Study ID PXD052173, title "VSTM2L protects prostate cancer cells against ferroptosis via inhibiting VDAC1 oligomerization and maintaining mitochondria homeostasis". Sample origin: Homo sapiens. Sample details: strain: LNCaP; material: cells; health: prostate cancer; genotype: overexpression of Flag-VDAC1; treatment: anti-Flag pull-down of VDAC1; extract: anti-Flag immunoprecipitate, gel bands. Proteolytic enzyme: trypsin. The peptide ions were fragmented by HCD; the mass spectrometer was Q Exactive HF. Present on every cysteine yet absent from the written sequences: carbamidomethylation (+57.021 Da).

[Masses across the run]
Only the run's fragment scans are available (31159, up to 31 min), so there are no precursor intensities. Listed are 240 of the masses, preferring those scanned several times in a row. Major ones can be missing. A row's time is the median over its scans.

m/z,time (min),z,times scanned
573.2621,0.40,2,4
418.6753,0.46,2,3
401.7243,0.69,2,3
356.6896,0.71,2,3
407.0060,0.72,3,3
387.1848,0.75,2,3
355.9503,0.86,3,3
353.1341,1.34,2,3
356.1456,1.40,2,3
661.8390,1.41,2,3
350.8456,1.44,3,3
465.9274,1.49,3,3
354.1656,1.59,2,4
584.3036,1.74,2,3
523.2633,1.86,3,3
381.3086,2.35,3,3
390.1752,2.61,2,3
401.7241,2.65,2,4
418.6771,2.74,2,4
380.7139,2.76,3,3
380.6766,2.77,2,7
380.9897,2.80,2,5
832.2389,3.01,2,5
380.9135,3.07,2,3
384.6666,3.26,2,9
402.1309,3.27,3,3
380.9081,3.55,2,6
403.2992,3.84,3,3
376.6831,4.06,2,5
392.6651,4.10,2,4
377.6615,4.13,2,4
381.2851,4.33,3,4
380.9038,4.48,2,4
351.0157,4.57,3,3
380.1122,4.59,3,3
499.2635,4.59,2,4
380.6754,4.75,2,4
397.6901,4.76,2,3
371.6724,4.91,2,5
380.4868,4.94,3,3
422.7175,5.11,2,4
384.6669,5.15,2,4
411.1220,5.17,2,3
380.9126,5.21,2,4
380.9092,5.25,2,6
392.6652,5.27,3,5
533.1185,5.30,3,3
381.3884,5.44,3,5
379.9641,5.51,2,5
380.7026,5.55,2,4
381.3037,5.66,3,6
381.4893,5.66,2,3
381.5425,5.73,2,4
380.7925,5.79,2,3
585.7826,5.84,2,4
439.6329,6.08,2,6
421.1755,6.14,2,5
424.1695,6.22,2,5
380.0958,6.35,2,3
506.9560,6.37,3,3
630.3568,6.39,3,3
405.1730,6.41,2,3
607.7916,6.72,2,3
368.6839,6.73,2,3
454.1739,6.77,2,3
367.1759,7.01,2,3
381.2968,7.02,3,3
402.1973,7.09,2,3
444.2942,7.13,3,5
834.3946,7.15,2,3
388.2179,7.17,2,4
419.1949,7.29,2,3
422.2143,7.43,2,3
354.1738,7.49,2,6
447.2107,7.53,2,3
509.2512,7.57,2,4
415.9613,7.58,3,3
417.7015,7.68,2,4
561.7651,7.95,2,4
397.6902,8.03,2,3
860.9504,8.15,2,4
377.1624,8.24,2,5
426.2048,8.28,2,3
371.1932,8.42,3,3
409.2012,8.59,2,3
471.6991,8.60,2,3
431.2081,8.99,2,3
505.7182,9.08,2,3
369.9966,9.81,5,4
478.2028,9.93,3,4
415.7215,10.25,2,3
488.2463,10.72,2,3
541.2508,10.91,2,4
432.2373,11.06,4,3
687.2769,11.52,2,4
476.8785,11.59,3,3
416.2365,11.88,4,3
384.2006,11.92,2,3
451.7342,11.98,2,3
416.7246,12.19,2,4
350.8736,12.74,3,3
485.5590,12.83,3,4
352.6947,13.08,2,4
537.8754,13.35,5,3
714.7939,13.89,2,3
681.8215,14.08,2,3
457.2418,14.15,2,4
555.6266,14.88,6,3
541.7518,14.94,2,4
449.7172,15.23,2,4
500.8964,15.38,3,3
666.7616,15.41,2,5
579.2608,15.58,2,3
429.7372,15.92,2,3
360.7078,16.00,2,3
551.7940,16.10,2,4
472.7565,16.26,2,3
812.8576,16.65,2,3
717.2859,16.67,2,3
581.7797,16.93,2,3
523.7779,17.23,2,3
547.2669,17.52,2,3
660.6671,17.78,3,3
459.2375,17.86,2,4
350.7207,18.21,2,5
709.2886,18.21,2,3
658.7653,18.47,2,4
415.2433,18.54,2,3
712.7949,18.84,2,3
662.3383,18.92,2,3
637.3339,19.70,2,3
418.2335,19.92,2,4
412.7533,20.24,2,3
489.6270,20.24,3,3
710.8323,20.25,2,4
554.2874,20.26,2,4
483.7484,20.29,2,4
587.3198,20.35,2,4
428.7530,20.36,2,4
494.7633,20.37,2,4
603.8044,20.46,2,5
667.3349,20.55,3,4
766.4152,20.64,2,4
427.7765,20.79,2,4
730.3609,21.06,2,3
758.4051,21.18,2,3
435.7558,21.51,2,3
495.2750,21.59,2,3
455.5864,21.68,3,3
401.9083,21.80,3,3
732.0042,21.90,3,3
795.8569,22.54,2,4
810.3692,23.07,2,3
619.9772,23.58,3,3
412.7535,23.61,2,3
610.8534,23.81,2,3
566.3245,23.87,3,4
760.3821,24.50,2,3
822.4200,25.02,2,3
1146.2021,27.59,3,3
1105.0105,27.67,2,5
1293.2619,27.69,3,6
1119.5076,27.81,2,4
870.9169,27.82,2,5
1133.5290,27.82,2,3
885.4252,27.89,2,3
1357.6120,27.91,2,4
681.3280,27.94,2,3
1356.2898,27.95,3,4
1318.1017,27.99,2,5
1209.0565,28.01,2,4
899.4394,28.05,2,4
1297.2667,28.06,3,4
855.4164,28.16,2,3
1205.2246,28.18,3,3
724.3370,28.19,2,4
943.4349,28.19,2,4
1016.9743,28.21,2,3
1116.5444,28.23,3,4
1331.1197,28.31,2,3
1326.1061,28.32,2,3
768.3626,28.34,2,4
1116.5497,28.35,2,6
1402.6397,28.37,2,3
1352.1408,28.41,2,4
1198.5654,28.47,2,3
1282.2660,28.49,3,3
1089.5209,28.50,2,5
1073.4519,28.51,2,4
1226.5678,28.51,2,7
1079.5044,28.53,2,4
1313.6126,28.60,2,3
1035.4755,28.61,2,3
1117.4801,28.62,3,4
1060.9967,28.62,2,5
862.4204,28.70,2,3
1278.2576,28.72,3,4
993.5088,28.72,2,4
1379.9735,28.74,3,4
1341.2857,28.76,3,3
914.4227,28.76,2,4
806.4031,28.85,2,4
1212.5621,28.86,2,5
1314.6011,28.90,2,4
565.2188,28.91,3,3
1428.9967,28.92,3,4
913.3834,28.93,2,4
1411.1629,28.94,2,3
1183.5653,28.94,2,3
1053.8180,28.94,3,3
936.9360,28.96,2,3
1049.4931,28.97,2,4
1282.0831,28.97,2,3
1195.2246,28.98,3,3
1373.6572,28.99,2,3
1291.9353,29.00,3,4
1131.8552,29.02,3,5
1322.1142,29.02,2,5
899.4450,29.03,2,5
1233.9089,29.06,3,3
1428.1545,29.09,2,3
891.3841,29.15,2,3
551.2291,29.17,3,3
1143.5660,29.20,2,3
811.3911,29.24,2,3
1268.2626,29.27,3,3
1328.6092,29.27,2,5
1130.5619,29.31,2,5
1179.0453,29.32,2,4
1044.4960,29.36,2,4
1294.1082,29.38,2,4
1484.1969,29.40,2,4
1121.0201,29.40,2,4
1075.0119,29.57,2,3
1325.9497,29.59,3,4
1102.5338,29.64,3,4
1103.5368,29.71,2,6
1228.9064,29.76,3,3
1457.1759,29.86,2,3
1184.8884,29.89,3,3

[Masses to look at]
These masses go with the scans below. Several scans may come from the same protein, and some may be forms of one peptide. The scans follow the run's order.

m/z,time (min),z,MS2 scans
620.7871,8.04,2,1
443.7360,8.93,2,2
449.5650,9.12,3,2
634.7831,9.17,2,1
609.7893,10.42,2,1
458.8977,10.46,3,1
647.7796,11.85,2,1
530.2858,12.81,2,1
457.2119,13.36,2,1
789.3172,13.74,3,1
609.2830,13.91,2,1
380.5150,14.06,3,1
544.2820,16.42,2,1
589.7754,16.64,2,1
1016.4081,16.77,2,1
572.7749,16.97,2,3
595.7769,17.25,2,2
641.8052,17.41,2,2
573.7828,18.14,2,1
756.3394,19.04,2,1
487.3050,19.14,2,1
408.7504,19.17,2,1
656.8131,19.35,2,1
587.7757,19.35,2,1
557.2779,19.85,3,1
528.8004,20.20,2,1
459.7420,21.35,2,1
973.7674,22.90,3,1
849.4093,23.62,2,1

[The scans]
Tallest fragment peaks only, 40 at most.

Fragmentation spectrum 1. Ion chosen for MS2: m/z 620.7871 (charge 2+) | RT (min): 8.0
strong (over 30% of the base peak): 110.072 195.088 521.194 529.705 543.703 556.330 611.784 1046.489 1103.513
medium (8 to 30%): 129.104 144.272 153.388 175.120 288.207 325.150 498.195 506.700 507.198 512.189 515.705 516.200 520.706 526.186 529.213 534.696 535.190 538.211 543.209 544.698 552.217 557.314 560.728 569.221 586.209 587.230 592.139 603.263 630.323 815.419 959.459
ID: HGSGSGQSPSPSR (confidence 0.90)
Source protein: Hornerin (HRNR, Q86YZ3), a common contaminant
What each peak is: 110.072 is imm. H, 175.120 is y1, 195.088 is b2, 611.784 is p-H2O^2, 630.323 is y6, 959.459 is y10, 1046.489 is y11, 1103.513 is y12

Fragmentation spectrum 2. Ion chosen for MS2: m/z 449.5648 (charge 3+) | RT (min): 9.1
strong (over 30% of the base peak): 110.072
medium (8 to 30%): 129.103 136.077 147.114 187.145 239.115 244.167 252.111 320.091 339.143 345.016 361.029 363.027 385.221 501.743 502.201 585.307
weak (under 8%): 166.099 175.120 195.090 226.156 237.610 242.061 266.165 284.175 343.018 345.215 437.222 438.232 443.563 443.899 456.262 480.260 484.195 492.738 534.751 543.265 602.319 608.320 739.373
ID: HTLQQHQETPK (confidence 0.99)
Source protein: FMR1-interacting protein NUFIP2 (NUFIP2, Q7Z417)
What each peak is: 110.072 is imm. H, 129.103 is y1-H2O, 147.114 is y1, 226.156 is y2-H2O, 239.115 is b2, 244.167 is y2, 345.215 is y3, 437.222 is b7^2, 443.563 is p-H2O^3, 443.899 is p-H2O^3 iso1, 480.260 is b4, 492.738 is b8-H2O^2, 501.743 is b8^2, 543.265 is b9-H2O^2, 602.319 is y5, 608.320 is b5, 739.373 is y6

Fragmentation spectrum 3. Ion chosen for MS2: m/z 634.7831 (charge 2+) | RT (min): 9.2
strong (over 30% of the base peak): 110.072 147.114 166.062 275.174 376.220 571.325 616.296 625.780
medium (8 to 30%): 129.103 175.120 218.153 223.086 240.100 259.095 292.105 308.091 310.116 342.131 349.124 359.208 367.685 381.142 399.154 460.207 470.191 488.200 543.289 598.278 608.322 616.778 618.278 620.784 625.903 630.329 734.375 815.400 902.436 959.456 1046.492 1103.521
Compared with scan 1, the neutral mass is about 27.99 Da heavier. Shared peaks include scan 1's y1, y6, y10, y11 and y12. Shifted by that mass: that scan's b2 to 223.086.
ID: (+27.99)-HGSGSGQSPSPSR (confidence 0.90)
Source protein: Hornerin (HRNR, Q86YZ3), a common contaminant
What each peak is: 110.072 is imm. H, 166.062 is b1, 175.120 is y1, 223.086 is b2, 292.105 is b3-H2O, 310.116 is b3, 349.124 is b4-H2O, 359.208 is y3, 543.289 is y5, 625.780 is p-H2O^2, 630.329 is y6, 815.400 is y8, 902.436 is y9, 959.456 is y10, 1046.492 is y11, 1103.521 is y12

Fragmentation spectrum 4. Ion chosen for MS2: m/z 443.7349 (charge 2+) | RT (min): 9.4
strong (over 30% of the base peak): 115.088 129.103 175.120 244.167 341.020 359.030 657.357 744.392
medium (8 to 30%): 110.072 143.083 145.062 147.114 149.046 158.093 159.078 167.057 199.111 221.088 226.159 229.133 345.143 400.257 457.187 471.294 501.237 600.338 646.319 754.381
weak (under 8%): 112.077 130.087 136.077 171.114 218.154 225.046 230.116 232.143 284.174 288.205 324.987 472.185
ID: AASGEAK(+27.99)PK (confidence 0.90)
Source protein: Histone H1.2 (H1-2, P16403) (or a close relative)
What each peak is: 115.088 is a2, 129.103 is y1-H2O, 130.087 is y1-NH3, 143.083 is b2, 147.114 is y1, 230.116 is b3, 244.167 is y2, 345.143 is ASGE internal, 400.257 is y3, 471.294 is y4, 600.338 is y5, 657.357 is y6, 744.392 is y7

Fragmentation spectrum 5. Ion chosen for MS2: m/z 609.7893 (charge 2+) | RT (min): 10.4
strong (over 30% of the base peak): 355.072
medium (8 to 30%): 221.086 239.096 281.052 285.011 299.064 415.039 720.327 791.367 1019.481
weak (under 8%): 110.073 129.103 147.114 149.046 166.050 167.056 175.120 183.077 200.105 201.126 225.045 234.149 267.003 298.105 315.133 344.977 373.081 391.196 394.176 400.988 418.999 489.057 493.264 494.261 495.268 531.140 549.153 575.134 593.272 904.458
ID: AQDLASNQSER (confidence 0.99)
Source protein: TANK-binding kinase 1-binding protein 1 (TBKBP1, A7MCY6)
What each peak is: 175.120 is y1, 183.077 is b2-NH3, 200.105 is b2, 298.105 is b3-NH3, 315.133 is b3, 391.196 is y3, 720.327 is y6, 791.367 is y7, 904.458 is y8, 1019.481 is y9

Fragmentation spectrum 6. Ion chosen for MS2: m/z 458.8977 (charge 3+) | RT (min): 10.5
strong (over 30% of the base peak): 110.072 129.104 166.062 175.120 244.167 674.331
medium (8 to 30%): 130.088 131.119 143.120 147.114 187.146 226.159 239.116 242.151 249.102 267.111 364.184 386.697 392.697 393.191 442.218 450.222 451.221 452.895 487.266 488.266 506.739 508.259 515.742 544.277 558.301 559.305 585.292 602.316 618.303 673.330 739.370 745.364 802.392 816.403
Against scan 2, the neutral mass is about 28.00 Da heavier. The peaks in common include scan 2's y1, y2, y5 and y6. Moved by the same mass, divided by the ion's charge: that scan's b2 to 267.111, b4 to 508.259, b7^2 to 451.221, b8^2 to 515.742.
ID: (+27.99)-HTLQQHQETPK (confidence 0.85)
Source protein: FMR1-interacting protein NUFIP2 (NUFIP2, Q7Z417)
What each peak is: 110.072 is imm. H, 129.104 is y1-H2O, 130.088 is y1-NH3, 147.114 is y1, 166.062 is b1, 239.116 is a2, 242.151 is LQ internal, 244.167 is y2, 249.102 is b2-H2O, 267.111 is b2, 442.218 is b7-H2O^2, 451.221 is b7^2, 452.895 is p-H2O^3, 506.739 is b8-H2O^2, 508.259 is b4, 515.742 is b8^2, 585.292 is y5-NH3, 602.316 is y5, 618.303 is b5-H2O, 739.370 is y6

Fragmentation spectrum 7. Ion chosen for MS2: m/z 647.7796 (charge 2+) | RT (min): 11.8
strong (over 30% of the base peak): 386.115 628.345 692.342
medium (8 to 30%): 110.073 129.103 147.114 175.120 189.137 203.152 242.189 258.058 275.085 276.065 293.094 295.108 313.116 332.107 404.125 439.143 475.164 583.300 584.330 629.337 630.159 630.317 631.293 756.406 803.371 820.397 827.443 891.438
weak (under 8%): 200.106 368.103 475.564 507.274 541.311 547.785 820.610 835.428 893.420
ID: (+27.99)-SCQAQPTTM(+15.99)AR (confidence 0.80); (+27.99)-SCQAQP(+15.99)TTMAR (confidence 0.05)
Localization is not certain.
Source protein: Kappa-casein (CSN3, P02668, Bos taurus), a common contaminant
What each peak is for the leading candidate: 175.120 is y1, 258.058 is b2-H2O, 276.065 is b2, 386.115 is b3-H2O, 404.125 is b3, 475.164 is b4, 628.345 is y6-CH4SO, 692.342 is y6, 756.406 is y7-CH4SO, 803.371 is y7-NH3, 820.397 is y7, 827.443 is y8-CH4SO, 891.438 is y8

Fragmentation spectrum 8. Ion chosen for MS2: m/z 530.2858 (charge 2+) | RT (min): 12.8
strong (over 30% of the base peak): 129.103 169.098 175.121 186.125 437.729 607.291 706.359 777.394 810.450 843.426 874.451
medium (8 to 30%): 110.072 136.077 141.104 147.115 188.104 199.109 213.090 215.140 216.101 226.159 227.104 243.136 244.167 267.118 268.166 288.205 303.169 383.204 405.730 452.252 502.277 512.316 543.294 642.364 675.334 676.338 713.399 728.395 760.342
ID: GKPAVGDM(+15.99)LR (confidence 0.99)
Source protein: FMR1-interacting protein NUFIP2 (NUFIP2, Q7Z417)
What each peak is: 169.098 is b2-NH3, 175.121 is y1, 186.125 is b2, 268.166 is PAV internal, 288.205 is y2, 405.730 is y8-CH4SO^2, 437.729 is y8^2, 543.294 is y5-CH4SO, 607.291 is y5, 642.364 is y6-CH4SO, 706.359 is y6, 713.399 is y7-CH4SO, 777.394 is y7, 810.450 is y8-CH4SO, 874.451 is y8

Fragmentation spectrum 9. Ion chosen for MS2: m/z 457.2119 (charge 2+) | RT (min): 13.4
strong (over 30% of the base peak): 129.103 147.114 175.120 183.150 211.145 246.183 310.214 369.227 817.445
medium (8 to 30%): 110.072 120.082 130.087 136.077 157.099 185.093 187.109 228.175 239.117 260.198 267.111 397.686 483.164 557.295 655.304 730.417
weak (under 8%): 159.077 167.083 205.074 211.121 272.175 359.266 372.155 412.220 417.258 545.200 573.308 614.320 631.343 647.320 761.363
ID: (+27.99)-THYDPPR (confidence 0.75); T(+27.99)HYDPPR (confidence 0.10)
Localization is not certain.
Source protein: Heterogeneous nuclear ribonucleoprotein H (HNRNPH1, P31943) (or a close relative)
What each peak is for the leading candidate: 110.072 is imm. H, 136.077 is imm. Y, 175.120 is y1, 239.117 is a2, 267.111 is b2, 272.175 is y2, 369.227 is y3, 545.200 is b4, 647.320 is y5

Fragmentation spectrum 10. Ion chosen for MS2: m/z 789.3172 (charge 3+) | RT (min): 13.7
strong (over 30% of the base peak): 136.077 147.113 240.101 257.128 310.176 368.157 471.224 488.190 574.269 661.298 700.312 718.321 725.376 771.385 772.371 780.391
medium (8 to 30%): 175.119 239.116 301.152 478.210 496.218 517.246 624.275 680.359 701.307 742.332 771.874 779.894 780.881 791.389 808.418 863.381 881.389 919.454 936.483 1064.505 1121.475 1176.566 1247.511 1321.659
ID: GGGGGGYGSGGSSYGSGGGS(-18.01)YGSGGGGGGGR (confidence 0.25)
Source protein: Keratin, type II cytoskeletal 1 (KRT1, P04264) (or a close relative), a common contaminant, if the peptide is right
What each peak is: 136.077 is imm. Y, 175.119 is y1, 488.190 is b7-H2O, 517.246 is y7, 574.269 is y8, 661.298 is y9, 700.312 is y10-H2O, 701.307 is y10-NH3, 718.321 is y10, 863.381 is y11-H2O, 881.389 is y11, 1121.475 is y15, 1247.511 is y17-H2O

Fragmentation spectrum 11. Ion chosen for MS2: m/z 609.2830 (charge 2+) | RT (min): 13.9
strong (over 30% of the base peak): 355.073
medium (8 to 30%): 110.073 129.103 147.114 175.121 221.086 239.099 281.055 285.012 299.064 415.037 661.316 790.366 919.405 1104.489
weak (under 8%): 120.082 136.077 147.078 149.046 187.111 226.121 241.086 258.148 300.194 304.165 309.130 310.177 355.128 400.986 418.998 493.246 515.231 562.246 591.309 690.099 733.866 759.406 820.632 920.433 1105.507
ID: LGQEEVEEER (confidence 0.99)
Source protein: Peroxisomal leader peptide-processing protease (TYSND1, Q2T9J0)
What each peak is: 175.121 is y1, 304.165 is y2, 515.231 is y8-H2O^2, 562.246 is y4, 661.316 is y5, 790.366 is y6, 919.405 is y7, 1104.489 is y9

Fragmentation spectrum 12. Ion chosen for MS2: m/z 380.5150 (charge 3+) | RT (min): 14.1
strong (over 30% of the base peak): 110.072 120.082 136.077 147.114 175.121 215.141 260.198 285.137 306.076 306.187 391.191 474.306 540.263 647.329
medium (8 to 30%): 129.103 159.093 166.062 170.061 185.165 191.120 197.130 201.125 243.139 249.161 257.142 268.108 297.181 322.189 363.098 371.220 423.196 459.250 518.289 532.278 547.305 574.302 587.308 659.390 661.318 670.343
ID: YIEM(+15.99)QHFR (confidence 0.99)
Source protein: ATP-dependent DNA/RNA helicase DHX36 (DHX36, Q9H2U1)
What each peak is: 110.072 is imm. H, 120.082 is imm. F, 136.077 is imm. Y, 175.121 is y1, 249.161 is a2, 322.189 is y2, 423.196 is y6-H2O^2, 459.250 is y3, 587.308 is y4, 670.343 is y5-CH4SO

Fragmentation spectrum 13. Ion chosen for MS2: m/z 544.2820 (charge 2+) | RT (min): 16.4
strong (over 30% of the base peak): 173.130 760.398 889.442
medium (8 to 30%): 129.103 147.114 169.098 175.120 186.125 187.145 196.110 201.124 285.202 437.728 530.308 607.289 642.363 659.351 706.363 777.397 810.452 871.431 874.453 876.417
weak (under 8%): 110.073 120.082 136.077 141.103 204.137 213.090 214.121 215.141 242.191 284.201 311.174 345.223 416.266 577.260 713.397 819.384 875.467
Relative to scan 8, the neutral mass is about 27.99 Da heavier. Shared peaks include that scan's y1, y5, y6, y7, y8 and y8^2. Shifted by that mass: scan 8's b2 to 214.121.
ID: (+27.99)-GKPAVGDM(+15.99)LR (confidence 0.75); GK(+27.99)PAVGDM(+15.99)LR (confidence 0.05)
Localization is not certain.
Source protein: FMR1-interacting protein NUFIP2 (NUFIP2, Q7Z417)
What each peak is for the leading candidate: 175.120 is y1, 186.125 is a2, 196.110 is b2-H2O, 214.121 is b2, 311.174 is b3, 437.728 is y8^2, 607.289 is y5, 642.363 is y6-CH4SO, 706.363 is y6, 713.397 is y7-CH4SO, 777.397 is y7, 810.452 is y8-CH4SO, 874.453 is y8

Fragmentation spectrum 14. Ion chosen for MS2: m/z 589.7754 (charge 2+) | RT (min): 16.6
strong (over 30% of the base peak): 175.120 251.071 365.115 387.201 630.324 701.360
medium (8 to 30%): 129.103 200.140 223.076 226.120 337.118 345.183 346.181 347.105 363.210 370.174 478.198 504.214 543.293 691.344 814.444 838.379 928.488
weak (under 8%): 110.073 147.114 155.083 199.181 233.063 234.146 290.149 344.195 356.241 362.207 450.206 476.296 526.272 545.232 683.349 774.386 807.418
ID: M(+31.99)SNLASGVPDR (confidence 0.90)
What each peak is: 175.120 is y1, 223.076 is a2, 233.063 is b2-H2O, 251.071 is b2, 290.149 is y2, 337.118 is a3, 347.105 is b3-H2O, 365.115 is b3, 370.174 is y3-NH3, 387.201 is y3, 450.206 is a4, 478.198 is b4, 543.293 is y5, 630.324 is y6, 683.349 is y7-H2O, 701.360 is y7, 814.444 is y8, 928.488 is y9

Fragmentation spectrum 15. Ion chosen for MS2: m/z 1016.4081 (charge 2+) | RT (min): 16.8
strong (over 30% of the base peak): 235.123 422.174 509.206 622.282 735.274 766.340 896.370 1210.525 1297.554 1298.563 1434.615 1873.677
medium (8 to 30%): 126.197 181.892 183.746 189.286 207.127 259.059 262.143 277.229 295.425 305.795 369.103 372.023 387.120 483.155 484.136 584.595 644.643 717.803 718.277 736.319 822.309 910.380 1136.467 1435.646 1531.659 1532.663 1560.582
ID: (+27.99)-DDQNPHSSNICNISCDK (confidence 0.35)
Source protein: Alpha-lactalbumin (LALBA, P00711, Bos taurus), a common contaminant, if the peptide is right
What each peak is: 259.059 is b2, 262.143 is y2, 369.103 is b3-H2O, 387.120 is b3, 422.174 is y3, 483.155 is b4-H2O, 484.136 is b4-NH3, 509.206 is y4, 622.282 is y5, 717.803 is y12^2, 735.274 is b6, 736.319 is y6, 766.340 is y13^2, 822.309 is b7, 896.370 is y7, 1136.467 is b10, 1210.525 is y10, 1297.554 is y11, 1298.563 is y11 iso1, 1434.615 is y12, 1531.659 is y13, 1532.663 is y13 iso1

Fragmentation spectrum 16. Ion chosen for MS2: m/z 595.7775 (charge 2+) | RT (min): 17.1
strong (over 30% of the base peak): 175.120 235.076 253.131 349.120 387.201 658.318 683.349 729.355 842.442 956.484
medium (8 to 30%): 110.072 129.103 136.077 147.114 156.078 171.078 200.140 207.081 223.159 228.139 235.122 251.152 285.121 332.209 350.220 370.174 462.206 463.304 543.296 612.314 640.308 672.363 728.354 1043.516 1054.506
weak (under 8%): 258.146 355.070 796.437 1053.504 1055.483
Relative to scan 14, this peptide measures about 12.00 Da heavier. Shared peaks include scan 14's y1, y3 and y5.
ID: M(+15.99)SNLAS(+27.99)GVPDR (confidence 0.90)
What each peak is: 171.078 is b2-CH4SO, 175.120 is y1, 207.081 is a2, 235.076 is b2, 285.121 is b3-CH4SO, 349.120 is b3, 370.174 is y3-NH3, 387.201 is y3, 462.206 is b4, 543.296 is y5, 640.308 is y6-H2O, 658.318 is y6, 729.355 is y7, 842.442 is y8, 956.484 is y9, 1043.516 is y10

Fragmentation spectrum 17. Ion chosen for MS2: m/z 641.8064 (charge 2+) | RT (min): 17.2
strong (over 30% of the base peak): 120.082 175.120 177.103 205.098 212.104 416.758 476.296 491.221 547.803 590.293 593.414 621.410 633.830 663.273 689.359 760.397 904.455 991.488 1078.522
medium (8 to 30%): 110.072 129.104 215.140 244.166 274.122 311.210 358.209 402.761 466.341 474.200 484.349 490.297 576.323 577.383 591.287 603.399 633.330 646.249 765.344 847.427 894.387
ID: unidentified

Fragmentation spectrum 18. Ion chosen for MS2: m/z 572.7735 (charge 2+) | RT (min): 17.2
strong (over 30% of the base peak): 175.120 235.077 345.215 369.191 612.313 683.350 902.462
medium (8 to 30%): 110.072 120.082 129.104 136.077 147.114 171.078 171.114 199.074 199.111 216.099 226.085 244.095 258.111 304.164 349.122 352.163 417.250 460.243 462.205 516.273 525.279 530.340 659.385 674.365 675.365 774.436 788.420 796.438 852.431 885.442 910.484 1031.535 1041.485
Compared with scan 16, the neutral mass is about 46.01 Da lighter. The peaks in common include that scan's b2, b3, b4 and y1. Moved by the same mass: that scan's y6 to 612.313, y7 to 683.350, y8 to 796.438, y9 to 910.484.
ID: M(+15.99)SNLASGVPD(-18.01)R (confidence 0.90)
What each peak is: 171.078 is b2-CH4SO, 175.120 is y1, 216.099 is ASG internal, 235.077 is b2, 349.122 is b3, 352.163 is y3-NH3, 369.191 is y3, 462.205 is b4, 525.279 is y5, 612.313 is y6, 683.350 is y7, 796.438 is y8, 910.484 is y9

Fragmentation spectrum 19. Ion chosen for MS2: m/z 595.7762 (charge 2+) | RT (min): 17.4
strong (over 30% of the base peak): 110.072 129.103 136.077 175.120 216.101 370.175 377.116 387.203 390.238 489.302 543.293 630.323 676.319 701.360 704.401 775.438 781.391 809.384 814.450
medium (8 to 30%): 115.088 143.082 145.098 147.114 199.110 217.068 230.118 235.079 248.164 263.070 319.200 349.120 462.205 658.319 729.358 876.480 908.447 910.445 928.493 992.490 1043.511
The same precursor as scan 16 and at about the same time. A modification may sit on another residue here, which would move the fragments between the two sites. Recurring here: that scan's y1, y3, y5 and y10.
ID: M(+15.99)S(+27.99)NLASGVPDR (confidence 0.75); (+27.99)-M(+15.99)SNLASGVPDR (confidence 0.15)
Localization is not certain.
What each peak is for the leading candidate: 175.120 is y1, 216.101 is ASG internal, 235.079 is a2, 263.070 is b2, 349.120 is a3, 370.175 is y3-NH3, 377.116 is b3, 387.203 is y3, 543.293 is y5, 630.323 is y6, 701.360 is y7, 814.450 is y8, 928.493 is y9, 1043.511 is y10

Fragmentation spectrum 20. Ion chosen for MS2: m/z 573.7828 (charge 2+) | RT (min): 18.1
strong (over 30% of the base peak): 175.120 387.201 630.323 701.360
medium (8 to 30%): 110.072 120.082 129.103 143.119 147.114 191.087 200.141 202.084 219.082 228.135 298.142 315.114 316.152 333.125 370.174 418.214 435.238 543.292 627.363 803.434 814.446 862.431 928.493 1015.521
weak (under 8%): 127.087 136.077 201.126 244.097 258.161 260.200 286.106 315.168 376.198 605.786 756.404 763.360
Compared with scan 14, the neutral mass is about 31.99 Da lighter. Recurring here: scan 14's y1, y3, y5, y6, y7, y8 and y9. Shifted by that mass: scan 14's b2 to 219.082, b3 to 333.125.
ID: MSNLASGVPDR (confidence 0.99)
What each peak is: 175.120 is y1, 191.087 is a2, 200.141 is NL-CO internal, 202.084 is SN internal, 219.082 is b2, 228.135 is NL internal, 315.114 is b3-H2O, 315.168 is SNL internal, 333.125 is b3, 370.174 is y3-NH3, 387.201 is y3, 543.292 is y5, 630.323 is y6, 701.360 is y7, 814.446 is y8, 928.493 is y9, 1015.521 is y10

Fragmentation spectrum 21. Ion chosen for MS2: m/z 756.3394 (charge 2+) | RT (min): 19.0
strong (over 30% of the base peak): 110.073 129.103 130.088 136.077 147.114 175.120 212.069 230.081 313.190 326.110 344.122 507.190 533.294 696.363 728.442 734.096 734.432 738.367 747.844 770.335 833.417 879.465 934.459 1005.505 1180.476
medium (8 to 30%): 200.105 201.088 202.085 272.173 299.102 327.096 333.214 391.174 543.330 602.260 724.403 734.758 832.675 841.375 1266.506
ID: (+27.99)-SNNYATHYAESVK (confidence 0.65); S(+27.99)NNYATHYAESVK (confidence 0.20)
Localization is not certain.
What each peak is for the leading candidate: 110.073 is imm. H, 129.103 is y1-H2O, 130.088 is y1-NH3, 136.077 is imm. Y, 147.114 is y1, 201.088 is AE internal, 202.085 is a2, 212.069 is b2-H2O, 230.081 is b2, 326.110 is b3-H2O, 327.096 is b3-NH3, 333.214 is y3, 344.122 is b3, 507.190 is b4, 533.294 is y5, 696.363 is y6, 747.844 is p-NH3^2, 833.417 is y7, 934.459 is y8, 1005.505 is y9, 1266.506 is b11

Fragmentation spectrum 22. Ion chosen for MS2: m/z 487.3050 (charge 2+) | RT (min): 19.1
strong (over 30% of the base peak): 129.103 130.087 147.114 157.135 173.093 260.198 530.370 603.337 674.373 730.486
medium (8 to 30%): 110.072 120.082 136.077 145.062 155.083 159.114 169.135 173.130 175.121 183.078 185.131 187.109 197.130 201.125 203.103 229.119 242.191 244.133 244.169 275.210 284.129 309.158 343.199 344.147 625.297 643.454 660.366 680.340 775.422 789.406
ID: SGVSLAALKK (confidence 0.99)
Source protein: Histone H1.2 (H1-2, P16403) (or a close relative)
What each peak is: 129.103 is y1-H2O, 130.087 is y1-NH3, 145.062 is b2, 147.114 is y1, 244.133 is b3, 275.210 is y2, 343.199 is SLAA internal, 530.370 is y5, 643.454 is y6, 730.486 is y7

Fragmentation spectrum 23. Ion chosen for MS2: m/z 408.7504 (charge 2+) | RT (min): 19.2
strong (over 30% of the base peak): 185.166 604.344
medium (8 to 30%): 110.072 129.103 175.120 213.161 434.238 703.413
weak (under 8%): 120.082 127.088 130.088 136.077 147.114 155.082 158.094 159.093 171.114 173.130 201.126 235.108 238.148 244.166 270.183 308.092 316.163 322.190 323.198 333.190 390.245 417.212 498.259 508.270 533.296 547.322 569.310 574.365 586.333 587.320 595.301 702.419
ID: LVGLTGTR (confidence 0.99)
Source protein: Protein SCO1 homolog, mitochondrial (SCO1, O75880)
What each peak is: 158.094 is y1-NH3, 171.114 is GL internal, 175.120 is y1, 185.166 is a2, 213.161 is b2, 270.183 is b3, 316.163 is y3-NH3, 333.190 is y3, 417.212 is y4-NH3, 434.238 is y4, 547.322 is y5, 586.333 is y6-H2O, 587.320 is y6-NH3, 604.344 is y6, 703.413 is y7

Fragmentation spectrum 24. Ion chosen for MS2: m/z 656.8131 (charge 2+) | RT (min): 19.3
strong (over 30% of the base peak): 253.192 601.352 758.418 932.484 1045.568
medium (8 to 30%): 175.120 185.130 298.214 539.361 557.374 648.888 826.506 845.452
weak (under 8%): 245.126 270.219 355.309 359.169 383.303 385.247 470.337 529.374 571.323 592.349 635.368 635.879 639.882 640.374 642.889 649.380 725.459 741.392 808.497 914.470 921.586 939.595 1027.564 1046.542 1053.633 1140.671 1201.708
ID: (+27.99)-QGGGGGGGSVPGIER (confidence 0.25)
Source protein: Heterogeneous nuclear ribonucleoprotein M (HNRNPM, P52272), if the peptide is right
What each peak is: 175.120 is y1, 571.323 is y5

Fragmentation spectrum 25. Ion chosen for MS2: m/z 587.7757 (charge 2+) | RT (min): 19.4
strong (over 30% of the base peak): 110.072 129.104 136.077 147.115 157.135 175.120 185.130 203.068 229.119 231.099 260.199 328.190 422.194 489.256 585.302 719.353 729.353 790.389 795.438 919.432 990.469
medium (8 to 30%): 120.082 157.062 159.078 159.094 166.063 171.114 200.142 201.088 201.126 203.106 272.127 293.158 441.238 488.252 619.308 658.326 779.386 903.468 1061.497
ID: MSNLAS(+27.99)GVPDR (confidence 0.35)
What each peak is: 175.120 is y1, 658.326 is y6, 729.353 is y7

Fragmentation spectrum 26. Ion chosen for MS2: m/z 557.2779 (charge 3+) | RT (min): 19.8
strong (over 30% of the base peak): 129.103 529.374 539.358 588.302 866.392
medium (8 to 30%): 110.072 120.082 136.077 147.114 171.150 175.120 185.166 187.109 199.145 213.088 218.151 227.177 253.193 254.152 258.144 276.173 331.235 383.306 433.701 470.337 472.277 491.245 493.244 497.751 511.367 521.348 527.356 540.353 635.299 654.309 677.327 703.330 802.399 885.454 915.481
ID: QGLETFKPDYSEQK (confidence 0.90)
Source protein: FMR1-interacting protein NUFIP2 (NUFIP2, Q7Z417)
What each peak is: 120.082 is imm. F, 129.103 is y1-H2O, 136.077 is imm. Y, 147.114 is y1, 258.144 is y2-NH3, 433.701 is y7^2, 491.245 is y4, 497.751 is y8^2, 654.309 is y5, 677.327 is y11-H2O^2, 866.392 is y7
Looks chimeric with: VVIVDPETNK, charge 2, m/z 557.31; its peaks: 199.145 is b2, 588.302 is y5, 703.330 is y6, 802.399 is y7, 915.481 is y8

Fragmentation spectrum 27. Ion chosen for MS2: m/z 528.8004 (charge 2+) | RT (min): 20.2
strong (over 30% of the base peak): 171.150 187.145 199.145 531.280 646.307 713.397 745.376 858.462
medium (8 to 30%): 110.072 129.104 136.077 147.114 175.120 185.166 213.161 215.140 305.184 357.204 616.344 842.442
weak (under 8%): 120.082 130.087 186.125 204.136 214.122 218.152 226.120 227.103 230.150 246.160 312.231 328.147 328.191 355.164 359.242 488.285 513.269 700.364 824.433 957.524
ID: VVIVDPETGK (confidence 0.99)
Source protein: Plectin (PLEC, Q15149)
What each peak is: 129.104 is y1-H2O, 130.087 is y1-NH3, 147.114 is y1, 171.150 is a2, 185.166 is VI-CO internal, 186.125 is y2-H2O, 199.145 is b2, 204.136 is y2, 213.161 is VI internal, 227.103 is PE internal, 305.184 is y3, 312.231 is b3, 328.191 is IVD internal, 513.269 is y5-H2O, 531.280 is y5, 646.307 is y6, 745.376 is y7, 858.462 is y8, 957.524 is y9
Looks chimeric with: TLEPQELAR, charge 2, m/z 528.79; its peaks: 175.120 is y1, 215.140 is b2, 246.160 is y2, 359.242 is y3, 488.285 is y4, 616.344 is y5, 713.397 is y6, 842.442 is y7

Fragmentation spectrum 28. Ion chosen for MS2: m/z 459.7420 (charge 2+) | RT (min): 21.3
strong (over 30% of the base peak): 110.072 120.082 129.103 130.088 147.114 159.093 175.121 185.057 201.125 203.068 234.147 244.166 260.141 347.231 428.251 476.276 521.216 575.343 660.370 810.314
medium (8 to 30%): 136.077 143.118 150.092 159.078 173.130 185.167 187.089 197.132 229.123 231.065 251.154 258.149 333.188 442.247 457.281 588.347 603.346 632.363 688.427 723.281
ID: DDLVELSK (confidence 0.99)
Source protein: Pumilio homolog 3 (PUM3, Q15397)
What each peak is: 129.103 is y1-H2O, 130.088 is y1-NH3, 147.114 is y1, 203.068 is a2, 231.065 is b2, 234.147 is y2, 347.231 is y3, 476.276 is y4, 575.343 is y5, 688.427 is y6

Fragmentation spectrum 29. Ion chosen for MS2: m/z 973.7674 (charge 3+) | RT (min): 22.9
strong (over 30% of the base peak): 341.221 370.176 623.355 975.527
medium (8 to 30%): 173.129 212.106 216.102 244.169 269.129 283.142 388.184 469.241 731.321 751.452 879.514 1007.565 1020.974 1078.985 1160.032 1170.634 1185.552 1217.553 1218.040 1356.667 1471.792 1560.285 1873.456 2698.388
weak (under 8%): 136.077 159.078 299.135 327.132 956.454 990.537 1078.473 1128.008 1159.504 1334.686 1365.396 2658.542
ID: ASQSLDYDGDSYM(+15.99)NWYQQKPGQPPK (confidence 0.90)
What each peak is: 136.077 is imm. Y, 159.078 is b2, 244.169 is y2, 269.129 is b3-H2O, 283.142 is PGQ internal, 341.221 is y3, 469.241 is b5-H2O, 623.355 is y6, 751.452 is y7, 879.514 is y8, 990.537 is y9-NH3, 1007.565 is y9, 1170.634 is y10

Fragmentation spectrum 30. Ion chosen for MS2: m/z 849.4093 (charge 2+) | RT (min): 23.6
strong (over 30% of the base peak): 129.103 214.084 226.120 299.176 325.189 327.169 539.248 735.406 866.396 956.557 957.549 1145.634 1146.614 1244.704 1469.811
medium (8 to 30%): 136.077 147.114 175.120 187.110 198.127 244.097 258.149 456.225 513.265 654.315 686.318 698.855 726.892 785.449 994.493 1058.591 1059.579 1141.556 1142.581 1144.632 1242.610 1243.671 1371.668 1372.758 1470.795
Against scan 26, the neutral mass is about 27.99 Da heavier. The peaks in common include scan 26's y1, y5 and y7.
ID: (+27.99)-QGLETFKPDYSEQK (confidence 0.90)
Source protein: FMR1-interacting protein NUFIP2 (NUFIP2, Q7Z417)
What each peak is: 129.103 is y1-H2O, 136.077 is imm. Y, 147.114 is y1, 214.084 is b2, 258.149 is y2-NH3, 299.176 is a3, 327.169 is b3, 539.248 is b5-H2O, 654.315 is y5, 866.396 is y7, 994.493 is y8, 1141.556 is y9, 1242.610 is y10

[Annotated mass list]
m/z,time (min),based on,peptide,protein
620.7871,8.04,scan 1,HGSGSGQSPSPSR,"HRNR, a contaminant"
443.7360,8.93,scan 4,AASGEAK(+27.99)PK,H1-2 (or a close relative)
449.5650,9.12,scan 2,HTLQQHQETPK,NUFIP2
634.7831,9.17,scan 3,(+27.99)-HGSGSGQSPSPSR,"HRNR, a contaminant"
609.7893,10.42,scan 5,AQDLASNQSER,TBKBP1
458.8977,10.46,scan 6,(+27.99)-HTLQQHQETPK,NUFIP2
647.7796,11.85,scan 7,(+27.99)-SCQAQPTTM(+15.99)AR (site uncertain),"CSN3 of Bos taurus, a contaminant"
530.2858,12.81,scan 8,GKPAVGDM(+15.99)LR,NUFIP2
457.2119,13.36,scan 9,(+27.99)-THYDPPR (site uncertain),HNRNPH1 (or a close relative)
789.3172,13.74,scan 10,GGGGGGYGSGGSSYGSGGGS(-18.01)YGSGGGGGGGR (only a guess),"KRT1 (or a close relative), a contaminant, if the peptide is right"
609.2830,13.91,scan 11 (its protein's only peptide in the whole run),LGQEEVEEER,TYSND1 (rests on one peptide)
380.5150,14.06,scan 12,YIEM(+15.99)QHFR,DHX36
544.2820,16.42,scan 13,(+27.99)-GKPAVGDM(+15.99)LR (site uncertain),NUFIP2
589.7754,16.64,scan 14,M(+31.99)SNLASGVPDR,-
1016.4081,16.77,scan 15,(+27.99)-DDQNPHSSNICNISCDK (only a guess),"LALBA of Bos taurus, a contaminant, if the peptide is right"
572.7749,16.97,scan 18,M(+15.99)SNLASGVPD(-18.01)R,-
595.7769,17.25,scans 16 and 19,M(+15.99)SNLAS(+27.99)GVPDR,-
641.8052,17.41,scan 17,unassigned,-
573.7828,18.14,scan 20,MSNLASGVPDR,-
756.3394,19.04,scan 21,(+27.99)-SNNYATHYAESVK (site uncertain),-
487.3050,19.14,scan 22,SGVSLAALKK,H1-2 (or a close relative)
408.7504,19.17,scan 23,LVGLTGTR,SCO1
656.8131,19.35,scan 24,(+27.99)-QGGGGGGGSVPGIER (only a guess),"HNRNPM, if the peptide is right"
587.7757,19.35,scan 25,MSNLAS(+27.99)GVPDR (only a guess),-
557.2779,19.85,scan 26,QGLETFKPDYSEQK,NUFIP2
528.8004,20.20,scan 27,VVIVDPETGK,PLEC
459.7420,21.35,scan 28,DDLVELSK,PUM3
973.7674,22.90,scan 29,ASQSLDYDGDSYM(+15.99)NWYQQKPGQPPK,-
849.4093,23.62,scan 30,(+27.99)-QGLETFKPDYSEQK,NUFIP2

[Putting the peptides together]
- Scans 2, 6, 8, 13, 26 and 30: 3 peptides of FMR1-interacting protein NUFIP2 (NUFIP2, Q7Z417). These scans cover residues 79-89, 256-269 and 292-301 of its 695 residues.
- Scans 4 and 22: 2 peptides of Histone H1.2 (H1-2, P16403). These scans cover residues 55-64 and 111-119 of its 213 residues. Each could also come from a close relative.